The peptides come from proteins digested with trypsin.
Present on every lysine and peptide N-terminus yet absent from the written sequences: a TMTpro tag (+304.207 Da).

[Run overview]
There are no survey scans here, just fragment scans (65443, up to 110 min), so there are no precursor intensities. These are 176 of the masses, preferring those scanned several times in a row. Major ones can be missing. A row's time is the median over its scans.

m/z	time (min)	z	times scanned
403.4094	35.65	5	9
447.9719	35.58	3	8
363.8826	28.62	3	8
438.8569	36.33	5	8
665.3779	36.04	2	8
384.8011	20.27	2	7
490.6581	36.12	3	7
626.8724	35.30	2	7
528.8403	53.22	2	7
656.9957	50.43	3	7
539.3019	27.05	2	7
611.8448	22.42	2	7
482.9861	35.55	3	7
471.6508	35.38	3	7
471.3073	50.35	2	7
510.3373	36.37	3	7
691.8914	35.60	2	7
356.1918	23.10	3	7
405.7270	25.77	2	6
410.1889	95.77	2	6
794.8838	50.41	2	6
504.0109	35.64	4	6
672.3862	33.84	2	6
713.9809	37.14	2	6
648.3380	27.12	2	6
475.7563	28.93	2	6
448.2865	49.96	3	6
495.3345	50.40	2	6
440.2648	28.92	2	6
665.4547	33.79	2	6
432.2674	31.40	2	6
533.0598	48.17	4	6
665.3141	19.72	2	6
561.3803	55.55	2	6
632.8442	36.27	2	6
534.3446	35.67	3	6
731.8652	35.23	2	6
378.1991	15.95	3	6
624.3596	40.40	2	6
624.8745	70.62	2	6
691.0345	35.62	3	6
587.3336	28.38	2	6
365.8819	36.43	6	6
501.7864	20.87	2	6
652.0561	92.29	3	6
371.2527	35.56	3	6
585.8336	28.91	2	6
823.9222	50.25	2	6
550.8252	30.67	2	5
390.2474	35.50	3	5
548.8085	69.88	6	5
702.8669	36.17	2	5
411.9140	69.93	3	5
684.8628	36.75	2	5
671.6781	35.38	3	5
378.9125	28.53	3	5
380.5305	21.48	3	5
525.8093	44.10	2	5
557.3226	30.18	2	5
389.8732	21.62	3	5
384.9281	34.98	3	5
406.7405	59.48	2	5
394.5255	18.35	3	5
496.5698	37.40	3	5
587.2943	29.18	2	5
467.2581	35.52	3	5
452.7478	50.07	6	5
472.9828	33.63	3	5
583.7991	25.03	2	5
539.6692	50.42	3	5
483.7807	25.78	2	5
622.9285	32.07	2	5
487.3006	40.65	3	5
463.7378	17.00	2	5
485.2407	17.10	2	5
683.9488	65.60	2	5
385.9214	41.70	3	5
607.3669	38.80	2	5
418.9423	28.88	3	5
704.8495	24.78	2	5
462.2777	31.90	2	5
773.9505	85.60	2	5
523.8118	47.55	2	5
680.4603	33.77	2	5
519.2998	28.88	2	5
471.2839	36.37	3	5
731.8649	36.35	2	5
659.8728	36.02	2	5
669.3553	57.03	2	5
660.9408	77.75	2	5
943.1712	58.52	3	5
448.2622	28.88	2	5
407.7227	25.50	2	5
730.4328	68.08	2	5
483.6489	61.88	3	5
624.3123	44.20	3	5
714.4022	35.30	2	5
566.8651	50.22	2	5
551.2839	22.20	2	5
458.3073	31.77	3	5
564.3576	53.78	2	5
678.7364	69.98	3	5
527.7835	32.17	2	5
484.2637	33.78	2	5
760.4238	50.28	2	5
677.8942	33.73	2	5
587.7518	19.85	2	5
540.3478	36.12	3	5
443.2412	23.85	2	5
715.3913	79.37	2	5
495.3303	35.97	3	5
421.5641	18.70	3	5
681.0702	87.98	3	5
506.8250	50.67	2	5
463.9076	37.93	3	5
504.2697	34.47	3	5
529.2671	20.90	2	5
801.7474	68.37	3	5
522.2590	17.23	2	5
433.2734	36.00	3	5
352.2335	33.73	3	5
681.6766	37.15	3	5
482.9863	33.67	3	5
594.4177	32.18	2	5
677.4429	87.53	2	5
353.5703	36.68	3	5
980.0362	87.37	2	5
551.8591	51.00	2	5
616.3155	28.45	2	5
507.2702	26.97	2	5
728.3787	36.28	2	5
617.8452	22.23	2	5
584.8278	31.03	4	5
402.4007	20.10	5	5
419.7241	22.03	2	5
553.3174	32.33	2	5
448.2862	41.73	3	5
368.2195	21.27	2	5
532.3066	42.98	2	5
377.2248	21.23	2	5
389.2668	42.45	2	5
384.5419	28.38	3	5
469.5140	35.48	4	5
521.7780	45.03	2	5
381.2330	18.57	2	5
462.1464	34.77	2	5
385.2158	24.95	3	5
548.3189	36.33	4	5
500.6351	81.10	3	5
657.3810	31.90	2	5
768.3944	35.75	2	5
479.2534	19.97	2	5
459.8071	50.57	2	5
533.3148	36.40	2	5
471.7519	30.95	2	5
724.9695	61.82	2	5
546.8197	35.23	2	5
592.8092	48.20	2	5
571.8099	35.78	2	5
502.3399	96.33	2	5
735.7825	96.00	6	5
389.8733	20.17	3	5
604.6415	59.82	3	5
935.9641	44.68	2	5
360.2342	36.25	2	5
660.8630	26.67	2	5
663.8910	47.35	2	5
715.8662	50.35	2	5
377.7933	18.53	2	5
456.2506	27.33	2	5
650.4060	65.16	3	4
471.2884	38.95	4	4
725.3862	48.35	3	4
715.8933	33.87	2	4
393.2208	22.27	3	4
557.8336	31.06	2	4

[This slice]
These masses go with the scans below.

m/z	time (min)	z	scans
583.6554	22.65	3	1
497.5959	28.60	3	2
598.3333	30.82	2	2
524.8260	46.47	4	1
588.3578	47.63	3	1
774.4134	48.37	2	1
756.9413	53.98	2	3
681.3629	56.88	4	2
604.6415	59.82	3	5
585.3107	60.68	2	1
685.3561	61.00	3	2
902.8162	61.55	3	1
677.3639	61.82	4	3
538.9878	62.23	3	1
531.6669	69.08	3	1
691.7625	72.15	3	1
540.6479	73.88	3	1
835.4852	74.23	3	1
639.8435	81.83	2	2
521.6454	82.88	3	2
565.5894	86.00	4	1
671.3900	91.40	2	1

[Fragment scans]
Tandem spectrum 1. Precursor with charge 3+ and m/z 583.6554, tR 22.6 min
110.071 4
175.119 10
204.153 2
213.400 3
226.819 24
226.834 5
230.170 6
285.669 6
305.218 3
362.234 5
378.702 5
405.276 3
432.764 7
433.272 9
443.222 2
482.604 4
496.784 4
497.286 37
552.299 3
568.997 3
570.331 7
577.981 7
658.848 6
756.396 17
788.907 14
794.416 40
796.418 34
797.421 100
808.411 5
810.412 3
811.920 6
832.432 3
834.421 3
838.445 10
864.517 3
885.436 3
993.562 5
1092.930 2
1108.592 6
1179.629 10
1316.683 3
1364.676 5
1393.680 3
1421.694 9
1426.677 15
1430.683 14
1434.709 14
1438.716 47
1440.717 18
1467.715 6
Fragment assignments:
175.119 y1
864.517 y4
432.764 y4²⁺
993.562 y5
497.286 y5²⁺
1108.592 y6
1179.629 y7
1316.683 y8
658.848 y8²⁺
362.234 b1
433.272 b2
570.331 b3
285.669 b3²⁺
756.396 b5
378.702 b5²⁺
885.436 b6
443.222 b6²⁺
405.276 a2
577.981 prec-NH3³⁺
110.071 Imm-H
Best match: GAHADEQKER - 0.99

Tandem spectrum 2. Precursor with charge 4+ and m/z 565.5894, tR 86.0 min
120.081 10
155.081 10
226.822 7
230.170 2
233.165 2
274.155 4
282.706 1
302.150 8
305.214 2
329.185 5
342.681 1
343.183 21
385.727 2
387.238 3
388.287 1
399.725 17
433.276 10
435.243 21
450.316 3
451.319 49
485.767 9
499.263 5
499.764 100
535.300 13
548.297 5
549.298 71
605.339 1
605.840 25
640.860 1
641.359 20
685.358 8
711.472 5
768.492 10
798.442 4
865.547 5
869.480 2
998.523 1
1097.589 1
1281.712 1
Fragment assignments:
451.319 y1
282.706 y2²⁺
711.472 y3
768.492 y4
865.547 y5
433.276 y5²⁺
548.297 b2
685.358 b3
343.183 b3²⁺
798.442 b4
399.725 b4²⁺
869.480 b5
435.243 b5²⁺
998.523 b6
499.764 b6²⁺
1097.589 b7
549.298 b7²⁺
605.840 b8²⁺
1281.712 b9
641.359 b9²⁺
155.081 int PG
302.150 int PGF
120.081 Imm-F
305.214 intact tag
Best match: NEHIAEVLALPGFIK - 0.99

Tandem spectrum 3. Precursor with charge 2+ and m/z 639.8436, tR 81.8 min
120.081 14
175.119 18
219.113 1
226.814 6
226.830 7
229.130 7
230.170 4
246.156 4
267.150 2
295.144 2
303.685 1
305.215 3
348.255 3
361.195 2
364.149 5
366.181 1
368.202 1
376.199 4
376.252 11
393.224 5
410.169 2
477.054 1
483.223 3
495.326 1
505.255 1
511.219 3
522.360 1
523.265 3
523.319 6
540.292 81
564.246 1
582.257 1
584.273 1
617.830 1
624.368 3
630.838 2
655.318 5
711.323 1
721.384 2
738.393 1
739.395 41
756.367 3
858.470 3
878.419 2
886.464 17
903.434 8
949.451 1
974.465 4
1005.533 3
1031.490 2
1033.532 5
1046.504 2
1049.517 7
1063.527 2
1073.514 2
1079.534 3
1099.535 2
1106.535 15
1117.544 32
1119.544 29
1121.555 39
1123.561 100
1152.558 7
Fragment assignments:
175.119 y1
246.156 y2
393.224 y3
540.292 y4
655.318 y5
756.367 y6
903.434 y7
376.252 b1
523.319 b2
624.368 b3
739.395 b4
886.464 b5
1033.532 b6
229.130 y2-NH3
376.199 y3-NH3
523.265 y4-NH3
721.384 b4-H2O
348.255 a1
495.326 a2
858.470 a5
1005.533 a6
630.838 prec-H2O²⁺
219.113 int FA
267.150 int FF-CO
295.144 int FF
364.149 int FTD
366.181 int FFA
410.169 int DFF
511.219 int FTDF
120.081 Imm-F
305.215 intact tag
Best match: AFTDFFAR - 0.99

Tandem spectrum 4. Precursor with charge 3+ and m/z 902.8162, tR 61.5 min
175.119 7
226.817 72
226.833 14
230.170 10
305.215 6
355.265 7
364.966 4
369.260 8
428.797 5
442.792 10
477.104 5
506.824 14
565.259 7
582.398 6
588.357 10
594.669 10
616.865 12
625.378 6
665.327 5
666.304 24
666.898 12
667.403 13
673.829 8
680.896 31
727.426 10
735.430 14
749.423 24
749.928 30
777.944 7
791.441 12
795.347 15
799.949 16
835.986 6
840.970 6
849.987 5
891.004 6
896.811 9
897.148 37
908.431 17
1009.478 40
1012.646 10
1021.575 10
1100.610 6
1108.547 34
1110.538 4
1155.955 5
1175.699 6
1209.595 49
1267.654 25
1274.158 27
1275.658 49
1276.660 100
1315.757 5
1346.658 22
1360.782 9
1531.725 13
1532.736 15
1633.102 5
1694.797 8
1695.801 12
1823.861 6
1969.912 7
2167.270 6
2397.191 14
Fragment assignments:
175.119 y1
565.259 y5
666.304 y6
795.347 y7
908.431 y8
1009.478 y9
1108.547 y10
1209.595 y11
1346.658 y12
673.829 y12²⁺
1531.725 y14
1694.797 y15
1969.912 y17
369.260 b1²⁺
442.792 b2²⁺
1012.646 b3
506.824 b3²⁺
1175.699 b4
588.357 b4²⁺
616.865 b5²⁺
1360.782 b6
680.896 b6²⁺
749.423 b7²⁺
799.949 b8²⁺
791.441 b8-NH3²⁺
840.970 b9-NH3²⁺
891.004 b10-H2O²⁺
896.811 prec-H2O³⁺
897.148 prec-NH3³⁺
305.215 intact tag
749.928 b7²⁺ M+1
1532.736 y14 M+1
1695.801 y15 M+1
Best match: KFQYGQHTVTLETGMMAR - 0.99

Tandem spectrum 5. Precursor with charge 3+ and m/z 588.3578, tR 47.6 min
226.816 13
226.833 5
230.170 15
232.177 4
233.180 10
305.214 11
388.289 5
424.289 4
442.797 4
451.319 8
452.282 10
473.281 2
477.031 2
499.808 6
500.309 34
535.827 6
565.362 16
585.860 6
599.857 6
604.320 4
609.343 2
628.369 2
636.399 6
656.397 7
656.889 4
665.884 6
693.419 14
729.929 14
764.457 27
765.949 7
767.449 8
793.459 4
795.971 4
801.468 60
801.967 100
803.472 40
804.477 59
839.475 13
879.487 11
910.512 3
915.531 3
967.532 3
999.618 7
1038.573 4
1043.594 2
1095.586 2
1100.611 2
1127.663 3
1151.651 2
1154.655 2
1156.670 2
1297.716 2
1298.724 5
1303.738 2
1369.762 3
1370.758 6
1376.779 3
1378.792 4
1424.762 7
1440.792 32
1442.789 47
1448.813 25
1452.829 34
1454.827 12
Fragment assignments:
451.319 y1
565.362 y3
636.399 y4
693.419 y5
764.457 y6
879.487 y7
656.397 y8²⁺
452.282 b1
442.797 b2²⁺
999.618 b3
500.309 b3²⁺
535.827 b4²⁺
1127.663 b5
599.857 b6²⁺
628.369 b7²⁺
424.289 a1
305.214 intact tag
Best match: FKDAGAGGK - 0.99

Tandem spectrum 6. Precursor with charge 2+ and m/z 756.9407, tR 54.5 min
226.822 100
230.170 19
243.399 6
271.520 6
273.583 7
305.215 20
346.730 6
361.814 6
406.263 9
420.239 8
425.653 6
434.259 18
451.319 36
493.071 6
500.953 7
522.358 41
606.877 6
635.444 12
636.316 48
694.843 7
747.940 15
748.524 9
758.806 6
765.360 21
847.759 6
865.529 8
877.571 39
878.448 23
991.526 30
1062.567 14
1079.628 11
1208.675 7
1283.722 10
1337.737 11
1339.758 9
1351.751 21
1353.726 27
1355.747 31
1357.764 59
Fragment assignments:
451.319 y1
522.358 y2
635.444 y3
748.524 y4
877.571 y5
1079.628 y7
434.259 b1
636.316 b3
765.360 b4
878.448 b5
991.526 b6
1062.567 b7
406.263 a1
747.940 prec-H2O²⁺
305.215 intact tag
Best match: ESDELIAK - 0.99

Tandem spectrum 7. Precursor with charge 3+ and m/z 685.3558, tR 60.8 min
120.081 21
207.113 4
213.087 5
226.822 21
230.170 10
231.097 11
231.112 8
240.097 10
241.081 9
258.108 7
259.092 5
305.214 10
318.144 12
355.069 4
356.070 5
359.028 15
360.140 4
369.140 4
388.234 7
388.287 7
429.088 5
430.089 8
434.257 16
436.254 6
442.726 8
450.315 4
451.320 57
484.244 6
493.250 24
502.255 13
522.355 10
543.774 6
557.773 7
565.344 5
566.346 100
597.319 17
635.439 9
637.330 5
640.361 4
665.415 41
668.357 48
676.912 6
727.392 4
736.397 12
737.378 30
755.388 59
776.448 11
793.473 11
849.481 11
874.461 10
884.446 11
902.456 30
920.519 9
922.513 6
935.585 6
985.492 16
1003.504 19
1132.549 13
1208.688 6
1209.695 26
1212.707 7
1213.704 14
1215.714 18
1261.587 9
Fragment assignments:
451.320 y1
566.346 y2
665.415 y3
793.473 y4
922.513 y5
434.257 b1
597.319 b2
668.357 b3
755.388 b4
902.456 b5
1003.504 b6
1132.549 b7
1261.587 b8
776.448 y4-NH3
388.234 y4-H2O²⁺
737.378 b4-H2O
884.446 b5-H2O
985.492 b6-H2O
640.361 a3
727.392 a4
874.461 a5
213.087 int TQ[Deamidated]-H2O
231.097 int TQ[Deamidated]
240.097 int EQ-H2O
241.081 int Q[Deamidated]E-H2O
258.108 int EQ
259.092 int Q[Deamidated]E
360.140 int TQ[Deamidated]E
120.081 Imm-F
305.214 intact tag
Best match: EYASFTQ[Deamidated]EQVDK - 0.99

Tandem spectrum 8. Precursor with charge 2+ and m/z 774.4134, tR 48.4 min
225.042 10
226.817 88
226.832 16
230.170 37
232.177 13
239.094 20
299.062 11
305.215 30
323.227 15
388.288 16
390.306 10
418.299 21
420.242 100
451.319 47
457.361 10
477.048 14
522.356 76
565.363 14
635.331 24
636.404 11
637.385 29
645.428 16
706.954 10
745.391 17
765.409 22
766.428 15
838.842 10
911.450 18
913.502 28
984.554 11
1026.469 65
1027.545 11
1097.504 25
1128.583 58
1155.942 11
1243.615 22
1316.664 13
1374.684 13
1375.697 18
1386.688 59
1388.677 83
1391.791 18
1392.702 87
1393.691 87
Fragment assignments:
451.319 y1
522.356 y2
637.385 y3
766.428 y4
913.502 y5
1027.545 y6
1128.583 y7
420.242 b1
635.331 b3
911.450 b5
1026.469 b6
1097.504 b7
765.409 prec-H2O²⁺
305.215 intact tag
Best match: N[Deamidated]TNFEDAK - 0.99

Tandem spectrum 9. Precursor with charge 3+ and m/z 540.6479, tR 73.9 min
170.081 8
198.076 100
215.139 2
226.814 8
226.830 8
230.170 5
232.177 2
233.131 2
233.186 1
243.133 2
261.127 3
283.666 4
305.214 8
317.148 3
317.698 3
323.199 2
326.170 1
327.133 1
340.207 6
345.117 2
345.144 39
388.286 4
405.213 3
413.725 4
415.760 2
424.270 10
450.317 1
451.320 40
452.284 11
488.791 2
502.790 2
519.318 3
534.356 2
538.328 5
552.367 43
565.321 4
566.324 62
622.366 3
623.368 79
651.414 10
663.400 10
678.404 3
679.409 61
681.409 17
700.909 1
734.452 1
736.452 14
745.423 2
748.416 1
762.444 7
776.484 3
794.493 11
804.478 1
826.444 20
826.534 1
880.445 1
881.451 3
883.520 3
Fragment assignments:
451.320 y1
552.367 y2
681.409 y3
794.493 y4
452.284 b1
566.324 b2
679.409 b3
826.444 b4
534.356 y2-H2O
663.400 y3-H2O
776.484 y4-H2O
762.444 b4-CH4SO
538.328 a2
651.414 a3
519.318 prec-CH4SO³⁺
215.139 int LE-CO
233.131 int LM[Oxidation]-CO
243.133 int LE
261.127 int LM[Oxidation]
305.214 intact tag
Best match: FNLM[Oxidation]LETK - 0.99

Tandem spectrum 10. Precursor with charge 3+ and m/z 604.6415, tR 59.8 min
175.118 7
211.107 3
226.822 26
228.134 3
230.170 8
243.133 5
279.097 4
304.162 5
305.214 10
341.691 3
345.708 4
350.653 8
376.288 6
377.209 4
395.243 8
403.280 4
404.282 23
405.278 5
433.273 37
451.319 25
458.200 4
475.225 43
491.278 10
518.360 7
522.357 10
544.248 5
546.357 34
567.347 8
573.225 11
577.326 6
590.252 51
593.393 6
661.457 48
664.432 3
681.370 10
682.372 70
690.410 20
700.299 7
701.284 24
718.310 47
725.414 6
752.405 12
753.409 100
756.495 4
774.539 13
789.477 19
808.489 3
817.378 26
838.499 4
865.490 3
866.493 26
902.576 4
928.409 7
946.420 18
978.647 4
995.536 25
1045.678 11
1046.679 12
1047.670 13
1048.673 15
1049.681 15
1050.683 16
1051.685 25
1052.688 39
Fragment assignments:
175.118 y1
304.162 y2
475.225 y4
590.252 y5
718.310 y6
817.378 y7
946.420 y8
404.282 b1
567.347 b2
682.372 b3
753.409 b4
866.493 b5
995.536 b6
458.200 y4-NH3
573.225 y5-NH3
700.299 y6-H2O
701.284 y6-NH3
350.653 y6-H2O²⁺
928.409 y8-H2O
376.288 a1
725.414 a4
838.499 a5
228.134 int VQ
243.133 int LE
279.097 int YD
305.214 intact tag
Best match: VYDALEVQN[Deamidated]GNER - 0.99

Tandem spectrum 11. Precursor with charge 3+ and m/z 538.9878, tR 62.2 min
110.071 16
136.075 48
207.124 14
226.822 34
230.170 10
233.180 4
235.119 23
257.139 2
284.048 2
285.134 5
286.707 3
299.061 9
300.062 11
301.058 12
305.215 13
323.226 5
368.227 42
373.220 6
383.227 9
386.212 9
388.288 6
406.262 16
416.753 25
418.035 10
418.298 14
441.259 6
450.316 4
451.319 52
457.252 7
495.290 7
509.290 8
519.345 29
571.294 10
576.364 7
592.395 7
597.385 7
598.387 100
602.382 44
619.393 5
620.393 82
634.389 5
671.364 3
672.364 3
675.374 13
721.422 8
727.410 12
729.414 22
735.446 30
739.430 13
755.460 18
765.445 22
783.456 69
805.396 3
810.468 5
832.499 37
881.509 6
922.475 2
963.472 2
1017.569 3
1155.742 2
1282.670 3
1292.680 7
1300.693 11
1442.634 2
Fragment assignments:
451.319 y1
598.387 y2
735.446 y3
368.227 y3²⁺
832.499 y4
416.753 y4²⁺
406.262 b1
519.345 b2
620.393 b3
783.456 b4
1017.569 b6
509.290 b6²⁺
602.382 b3-H2O
765.445 b4-H2O
592.395 a3
755.460 a4
207.124 int PH-CO
235.119 int PH
257.139 int HF-CO
285.134 int HF
110.071 Imm-H
136.075 Imm-Y
305.215 intact tag
Best match: TLTYPHFK - 0.99
Apparently also in the isolation window: IFSSAAYNAGPGR, charge 3, m/z 538.96; its peaks: y4 386.212, y5 457.252, y6 571.294, b4 739.430, y8 805.396, b5 810.468, b6 881.509

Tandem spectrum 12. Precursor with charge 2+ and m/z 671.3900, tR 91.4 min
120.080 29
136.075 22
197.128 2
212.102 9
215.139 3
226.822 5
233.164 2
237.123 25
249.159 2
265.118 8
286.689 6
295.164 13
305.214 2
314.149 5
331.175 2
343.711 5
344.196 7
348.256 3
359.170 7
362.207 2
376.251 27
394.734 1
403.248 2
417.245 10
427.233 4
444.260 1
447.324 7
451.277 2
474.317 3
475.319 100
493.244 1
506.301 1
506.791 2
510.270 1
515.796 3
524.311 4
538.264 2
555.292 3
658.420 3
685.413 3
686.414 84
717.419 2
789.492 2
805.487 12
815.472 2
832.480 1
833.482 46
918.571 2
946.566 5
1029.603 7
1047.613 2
Fragment assignments:
295.164 y2
376.251 b1
475.319 b2
686.414 b4
833.482 b5
946.566 b6
1047.613 b7
815.472 b5-H2O
1029.603 b7-H2O
348.256 a1
447.324 a2
658.420 a4
805.487 a5
918.571 a6
197.128 int VP
212.102 int PN
215.139 int IT
237.123 int TY-CO
265.118 int TY
344.196 int FIT-H2O
359.170 int PNF
362.207 int FIT
120.080 Imm-F
136.075 Imm-Y
305.214 intact tag
Best match: AVPNFITYI - 0.99

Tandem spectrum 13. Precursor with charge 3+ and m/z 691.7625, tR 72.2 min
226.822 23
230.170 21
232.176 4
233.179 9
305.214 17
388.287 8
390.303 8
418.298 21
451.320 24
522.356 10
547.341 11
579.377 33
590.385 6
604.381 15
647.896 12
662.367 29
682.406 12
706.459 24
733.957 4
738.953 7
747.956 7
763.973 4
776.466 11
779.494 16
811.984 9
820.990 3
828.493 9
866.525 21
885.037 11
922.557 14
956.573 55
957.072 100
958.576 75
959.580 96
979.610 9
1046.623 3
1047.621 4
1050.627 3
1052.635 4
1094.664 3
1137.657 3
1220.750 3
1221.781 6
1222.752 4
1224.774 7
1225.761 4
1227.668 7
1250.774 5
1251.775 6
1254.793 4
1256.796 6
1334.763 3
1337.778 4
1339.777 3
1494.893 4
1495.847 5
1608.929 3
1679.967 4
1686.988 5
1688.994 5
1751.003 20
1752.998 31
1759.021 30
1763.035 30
Fragment assignments:
451.320 y1
522.356 y2
579.377 y3
779.494 y5
866.525 y6
979.610 y7
706.459 y8²⁺
763.973 y9²⁺
828.493 y10²⁺
418.298 b1
547.341 b2
662.367 b3
1094.664 b4
604.381 b5²⁺
647.896 b6²⁺
1494.893 b8
747.956 b8²⁺
776.466 b9²⁺
811.984 b10²⁺
682.406 b7-H2O²⁺
738.953 b8-H2O²⁺
390.303 a1
305.214 intact tag
Best match: LEDKLSSLGAK - 0.99

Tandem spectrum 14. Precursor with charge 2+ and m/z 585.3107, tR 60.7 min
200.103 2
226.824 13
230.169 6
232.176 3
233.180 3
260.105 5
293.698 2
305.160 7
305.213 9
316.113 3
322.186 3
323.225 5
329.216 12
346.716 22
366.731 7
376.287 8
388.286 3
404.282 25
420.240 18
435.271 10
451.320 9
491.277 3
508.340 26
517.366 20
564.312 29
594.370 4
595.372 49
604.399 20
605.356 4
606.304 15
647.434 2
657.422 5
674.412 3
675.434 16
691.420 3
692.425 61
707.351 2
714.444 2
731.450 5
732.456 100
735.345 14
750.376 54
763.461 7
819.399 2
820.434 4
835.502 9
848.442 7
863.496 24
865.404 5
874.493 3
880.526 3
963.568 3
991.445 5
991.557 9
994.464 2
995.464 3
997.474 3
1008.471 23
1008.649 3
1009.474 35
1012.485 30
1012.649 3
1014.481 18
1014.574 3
Fragment assignments:
322.186 y2
435.271 y3
564.312 y4
750.376 y6
420.240 b1
491.277 b2
606.304 b3
735.345 b4
305.160 y2-NH3
707.351 a4
305.213 intact tag
Best match: N[Deamidated]ADELFR - 0.98

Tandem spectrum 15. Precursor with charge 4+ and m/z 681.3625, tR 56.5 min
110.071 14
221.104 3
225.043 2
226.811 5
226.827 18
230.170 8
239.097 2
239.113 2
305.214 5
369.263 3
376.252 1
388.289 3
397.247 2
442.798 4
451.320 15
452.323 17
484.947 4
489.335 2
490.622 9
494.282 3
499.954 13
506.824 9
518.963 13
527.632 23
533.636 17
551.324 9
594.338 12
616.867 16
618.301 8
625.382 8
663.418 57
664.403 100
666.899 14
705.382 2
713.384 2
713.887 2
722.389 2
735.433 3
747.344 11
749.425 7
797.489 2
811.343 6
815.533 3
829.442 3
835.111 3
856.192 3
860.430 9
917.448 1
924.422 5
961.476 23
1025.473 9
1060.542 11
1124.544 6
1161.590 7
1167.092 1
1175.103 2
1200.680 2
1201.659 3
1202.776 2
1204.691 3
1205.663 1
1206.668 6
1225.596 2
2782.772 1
Against scan 4, the neutral mass is about 15.99 Da heavier. The peaks in common include that scan's b1²⁺, b2²⁺, b3²⁺, b5²⁺ and b7²⁺. Shifted by that mass: that scan's y7 to 811.343, y8 to 924.422, y9 to 1025.473, y10 to 1124.544, y11 to 1225.596.
Fragment assignments:
811.343 y7
924.422 y8
1025.473 y9
1124.544 y10
1225.596 y11
369.263 b1²⁺
442.798 b2²⁺
506.824 b3²⁺
616.867 b5²⁺
749.425 b7²⁺
499.954 b7³⁺
533.636 b8³⁺
618.301 y6-CH4SO
747.344 y7-CH4SO
860.430 y8-CH4SO
961.476 y9-CH4SO
1060.542 y10-CH4SO
1161.590 y11-CH4SO
110.071 Imm-H
305.214 intact tag
Best match: KFQYGQHTVTLETGMM[Oxidation]AR - 0.50; else KFQYGQHTVTLETGM[Oxidation]MAR - 0.45
The fragments leave the site open.

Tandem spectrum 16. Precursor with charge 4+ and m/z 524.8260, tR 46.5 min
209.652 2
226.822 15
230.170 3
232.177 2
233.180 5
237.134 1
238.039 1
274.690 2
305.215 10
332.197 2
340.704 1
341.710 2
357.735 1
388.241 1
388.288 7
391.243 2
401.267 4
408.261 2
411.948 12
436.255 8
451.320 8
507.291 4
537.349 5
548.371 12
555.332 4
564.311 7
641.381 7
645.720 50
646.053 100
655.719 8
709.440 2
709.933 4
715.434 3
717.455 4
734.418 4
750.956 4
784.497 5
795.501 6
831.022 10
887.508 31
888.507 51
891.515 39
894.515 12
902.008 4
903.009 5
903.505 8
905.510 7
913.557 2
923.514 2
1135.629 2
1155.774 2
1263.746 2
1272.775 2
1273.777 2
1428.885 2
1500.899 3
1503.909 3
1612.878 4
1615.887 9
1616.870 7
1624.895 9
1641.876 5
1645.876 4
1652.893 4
Fragment assignments:
451.320 y1
548.371 y2
274.690 y2²⁺
401.267 y4²⁺
411.948 y5³⁺
717.455 y7²⁺
795.501 y9²⁺
831.022 y10²⁺
436.255 b1
507.291 b2
564.311 b3
734.418 b5
784.497 y4-NH3
408.261 a1
305.215 intact tag
Best match: MAGVAEKPRPK - 0.99

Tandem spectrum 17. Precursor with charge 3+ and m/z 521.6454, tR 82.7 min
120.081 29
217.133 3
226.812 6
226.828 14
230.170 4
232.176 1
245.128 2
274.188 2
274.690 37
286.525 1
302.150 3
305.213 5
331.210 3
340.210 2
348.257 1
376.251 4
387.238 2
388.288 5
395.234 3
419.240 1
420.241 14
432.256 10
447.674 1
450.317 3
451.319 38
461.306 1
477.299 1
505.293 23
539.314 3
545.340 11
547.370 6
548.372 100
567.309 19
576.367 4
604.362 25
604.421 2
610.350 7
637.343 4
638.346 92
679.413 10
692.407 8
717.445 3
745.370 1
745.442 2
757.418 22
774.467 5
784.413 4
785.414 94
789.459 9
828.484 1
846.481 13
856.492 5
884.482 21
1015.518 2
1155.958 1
Fragment assignments:
274.188 y2
331.210 y3
432.256 y4
545.340 y5
692.407 y6
789.459 y7
395.234 y7²⁺
846.481 y8
376.251 b1
505.293 b2
604.362 b3
717.445 b4
774.467 b5
348.257 a1
477.299 a2
576.367 a3
302.150 int GPF
120.081 Imm-F
305.213 intact tag
Best match: AEVIGPFLTGVR - 0.99

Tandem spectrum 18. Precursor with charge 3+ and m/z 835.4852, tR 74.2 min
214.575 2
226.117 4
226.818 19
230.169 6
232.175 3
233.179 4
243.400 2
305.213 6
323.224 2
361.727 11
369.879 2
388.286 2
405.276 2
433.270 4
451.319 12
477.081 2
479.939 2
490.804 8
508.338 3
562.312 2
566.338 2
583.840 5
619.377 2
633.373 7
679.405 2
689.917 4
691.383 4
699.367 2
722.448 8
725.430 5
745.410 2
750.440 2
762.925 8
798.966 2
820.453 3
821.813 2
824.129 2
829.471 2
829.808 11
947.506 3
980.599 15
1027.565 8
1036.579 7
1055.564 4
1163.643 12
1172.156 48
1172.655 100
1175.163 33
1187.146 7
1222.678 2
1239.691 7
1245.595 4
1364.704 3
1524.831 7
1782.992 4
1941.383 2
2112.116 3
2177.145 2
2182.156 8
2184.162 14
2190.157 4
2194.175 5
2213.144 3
Fragment assignments:
451.319 y1
566.338 y2
722.448 y3
361.727 y3²⁺
1055.564 y6
1239.691 y8
1524.831 y10
762.925 y10²⁺
820.453 y11²⁺
1036.579 y12²⁺
433.270 b1
980.599 b3
490.804 b3²⁺
583.840 b4²⁺
633.373 b5²⁺
689.917 b6²⁺
725.430 b7²⁺
798.966 b8²⁺
1782.992 b10
1027.565 b12²⁺
1222.678 y8-NH3
405.276 a1
829.471 prec-H2O³⁺
829.808 prec-NH3³⁺
305.213 intact tag
Best match: QKDWVLAFADRDK - 0.99

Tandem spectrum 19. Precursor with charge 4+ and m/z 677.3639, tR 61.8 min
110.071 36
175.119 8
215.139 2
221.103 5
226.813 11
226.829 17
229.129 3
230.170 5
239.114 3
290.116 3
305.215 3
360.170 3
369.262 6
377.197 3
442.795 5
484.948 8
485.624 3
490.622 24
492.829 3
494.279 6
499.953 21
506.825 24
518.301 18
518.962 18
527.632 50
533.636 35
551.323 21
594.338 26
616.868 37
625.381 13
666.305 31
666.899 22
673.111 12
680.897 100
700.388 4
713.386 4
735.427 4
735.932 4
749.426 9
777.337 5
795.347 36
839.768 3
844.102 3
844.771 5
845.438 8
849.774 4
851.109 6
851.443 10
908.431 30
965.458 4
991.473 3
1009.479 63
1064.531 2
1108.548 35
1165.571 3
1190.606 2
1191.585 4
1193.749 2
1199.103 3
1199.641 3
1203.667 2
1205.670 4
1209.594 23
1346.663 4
Same neutral mass as scan 4, at another charge and at about the same time. The peaks in common include that scan's y1, y6, y7, y8, y9, y10, y11 and y12.
Fragment assignments:
175.119 y1
377.197 y3
666.305 y6
795.347 y7
908.431 y8
1009.479 y9
1108.548 y10
1209.594 y11
1346.663 y12
369.262 b1²⁺
442.795 b2²⁺
506.825 b3²⁺
616.868 b5²⁺
680.897 b6²⁺
749.426 b7²⁺
499.953 b7³⁺
533.636 b8³⁺
844.771 b17³⁺
229.129 y2-NH3
360.170 y3-NH3
777.337 y7-H2O
991.473 y9-H2O
1191.585 y11-H2O
673.111 prec-NH3⁴⁺
215.139 int TL
221.103 int HT-H2O
239.114 int HT
290.116 int TGM
110.071 Imm-H
305.215 intact tag
Best match: KFQYGQHTVTLETGMMAR - 0.99

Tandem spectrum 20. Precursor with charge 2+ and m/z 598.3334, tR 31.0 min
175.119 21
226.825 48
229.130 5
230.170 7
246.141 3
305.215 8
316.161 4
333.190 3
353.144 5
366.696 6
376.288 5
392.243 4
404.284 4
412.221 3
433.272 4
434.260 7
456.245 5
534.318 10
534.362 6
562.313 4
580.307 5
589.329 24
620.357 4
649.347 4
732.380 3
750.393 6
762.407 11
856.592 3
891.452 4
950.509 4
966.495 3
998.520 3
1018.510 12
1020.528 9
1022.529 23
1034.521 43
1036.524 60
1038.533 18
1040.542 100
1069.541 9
Fragment assignments:
175.119 y1
333.190 y3
762.407 y7
434.260 b1
562.313 b2
649.347 b3
750.393 b4
950.509 b6
229.130 y2-NH3
316.161 y3-NH3
732.380 b4-H2O
534.318 a2
589.329 prec-H2O²⁺
305.215 intact tag
Best match: EQSTLSAR - 0.90

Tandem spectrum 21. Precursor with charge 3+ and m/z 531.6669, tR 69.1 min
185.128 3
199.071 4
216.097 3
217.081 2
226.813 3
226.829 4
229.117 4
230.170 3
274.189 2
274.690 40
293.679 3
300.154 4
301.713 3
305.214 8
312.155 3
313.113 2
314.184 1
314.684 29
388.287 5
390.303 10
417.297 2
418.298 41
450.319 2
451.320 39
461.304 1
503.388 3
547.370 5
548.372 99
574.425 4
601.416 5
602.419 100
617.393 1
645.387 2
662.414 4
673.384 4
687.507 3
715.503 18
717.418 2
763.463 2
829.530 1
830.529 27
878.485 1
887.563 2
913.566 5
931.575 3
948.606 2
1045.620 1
Fragment assignments:
451.320 y1
548.372 y2
274.690 y2²⁺
662.414 y3
763.463 y4
878.485 y5
418.298 b1
602.419 b3
715.503 b4
830.529 b5
931.575 b6
1045.620 b7
645.387 y3-NH3
913.566 b6-H2O
390.303 a1
503.388 a2
574.425 a3
687.507 a4
185.128 int IA
199.071 int DT-H2O
216.097 int TN
217.081 int DT
229.117 int ID
300.154 int AID
305.214 intact tag
Best match: IIAIDTNPK - 0.99

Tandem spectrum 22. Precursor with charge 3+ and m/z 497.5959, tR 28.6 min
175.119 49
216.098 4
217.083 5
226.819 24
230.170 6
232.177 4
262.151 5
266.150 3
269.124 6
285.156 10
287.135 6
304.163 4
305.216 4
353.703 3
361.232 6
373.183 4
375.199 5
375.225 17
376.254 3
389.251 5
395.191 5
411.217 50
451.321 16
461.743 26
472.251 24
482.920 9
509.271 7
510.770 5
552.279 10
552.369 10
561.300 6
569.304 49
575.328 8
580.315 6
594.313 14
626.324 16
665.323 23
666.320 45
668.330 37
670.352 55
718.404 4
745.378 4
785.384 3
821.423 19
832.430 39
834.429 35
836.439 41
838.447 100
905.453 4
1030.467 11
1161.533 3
Fragment assignments:
175.119 y1
304.163 y2
375.199 y3
472.251 y4
569.304 y5
285.156 y5²⁺
670.352 y6
785.384 y7
1030.467 y9
353.703 b3²⁺
821.423 b4
411.217 b4²⁺
461.743 b5²⁺
594.313 b8²⁺
287.135 y2-NH3
552.279 y5-NH3
575.328 b2-NH3
905.453 b5-NH3
217.083 int DT
266.150 int PPA
395.191 int PPAE
305.216 intact tag
Best match: RMNDTPPAER - 0.99

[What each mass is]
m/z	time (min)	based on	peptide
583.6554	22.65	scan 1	GAHADEQKER
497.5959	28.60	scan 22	RMNDTPPAER
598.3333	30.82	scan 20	EQSTLSAR
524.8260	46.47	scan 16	MAGVAEKPRPK
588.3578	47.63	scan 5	FKDAGAGGK
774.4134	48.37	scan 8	N[Deamidated]TNFEDAK
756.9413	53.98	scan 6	ESDELIAK
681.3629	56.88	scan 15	KFQYGQHTVTLETGMM[Oxidation]AR (site uncertain)
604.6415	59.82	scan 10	VYDALEVQN[Deamidated]GNER
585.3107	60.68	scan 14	N[Deamidated]ADELFR
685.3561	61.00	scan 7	EYASFTQ[Deamidated]EQVDK
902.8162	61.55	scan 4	KFQYGQHTVTLETGMMAR
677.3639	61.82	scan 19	KFQYGQHTVTLETGMMAR
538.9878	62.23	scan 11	TLTYPHFK
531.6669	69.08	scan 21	IIAIDTNPK
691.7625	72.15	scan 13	LEDKLSSLGAK
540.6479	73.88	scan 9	FNLM[Oxidation]LETK
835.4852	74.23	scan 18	QKDWVLAFADRDK
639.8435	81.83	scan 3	AFTDFFAR
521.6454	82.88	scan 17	AEVIGPFLTGVR
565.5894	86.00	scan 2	NEHIAEVLALPGFIK
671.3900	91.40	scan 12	AVPNFITYI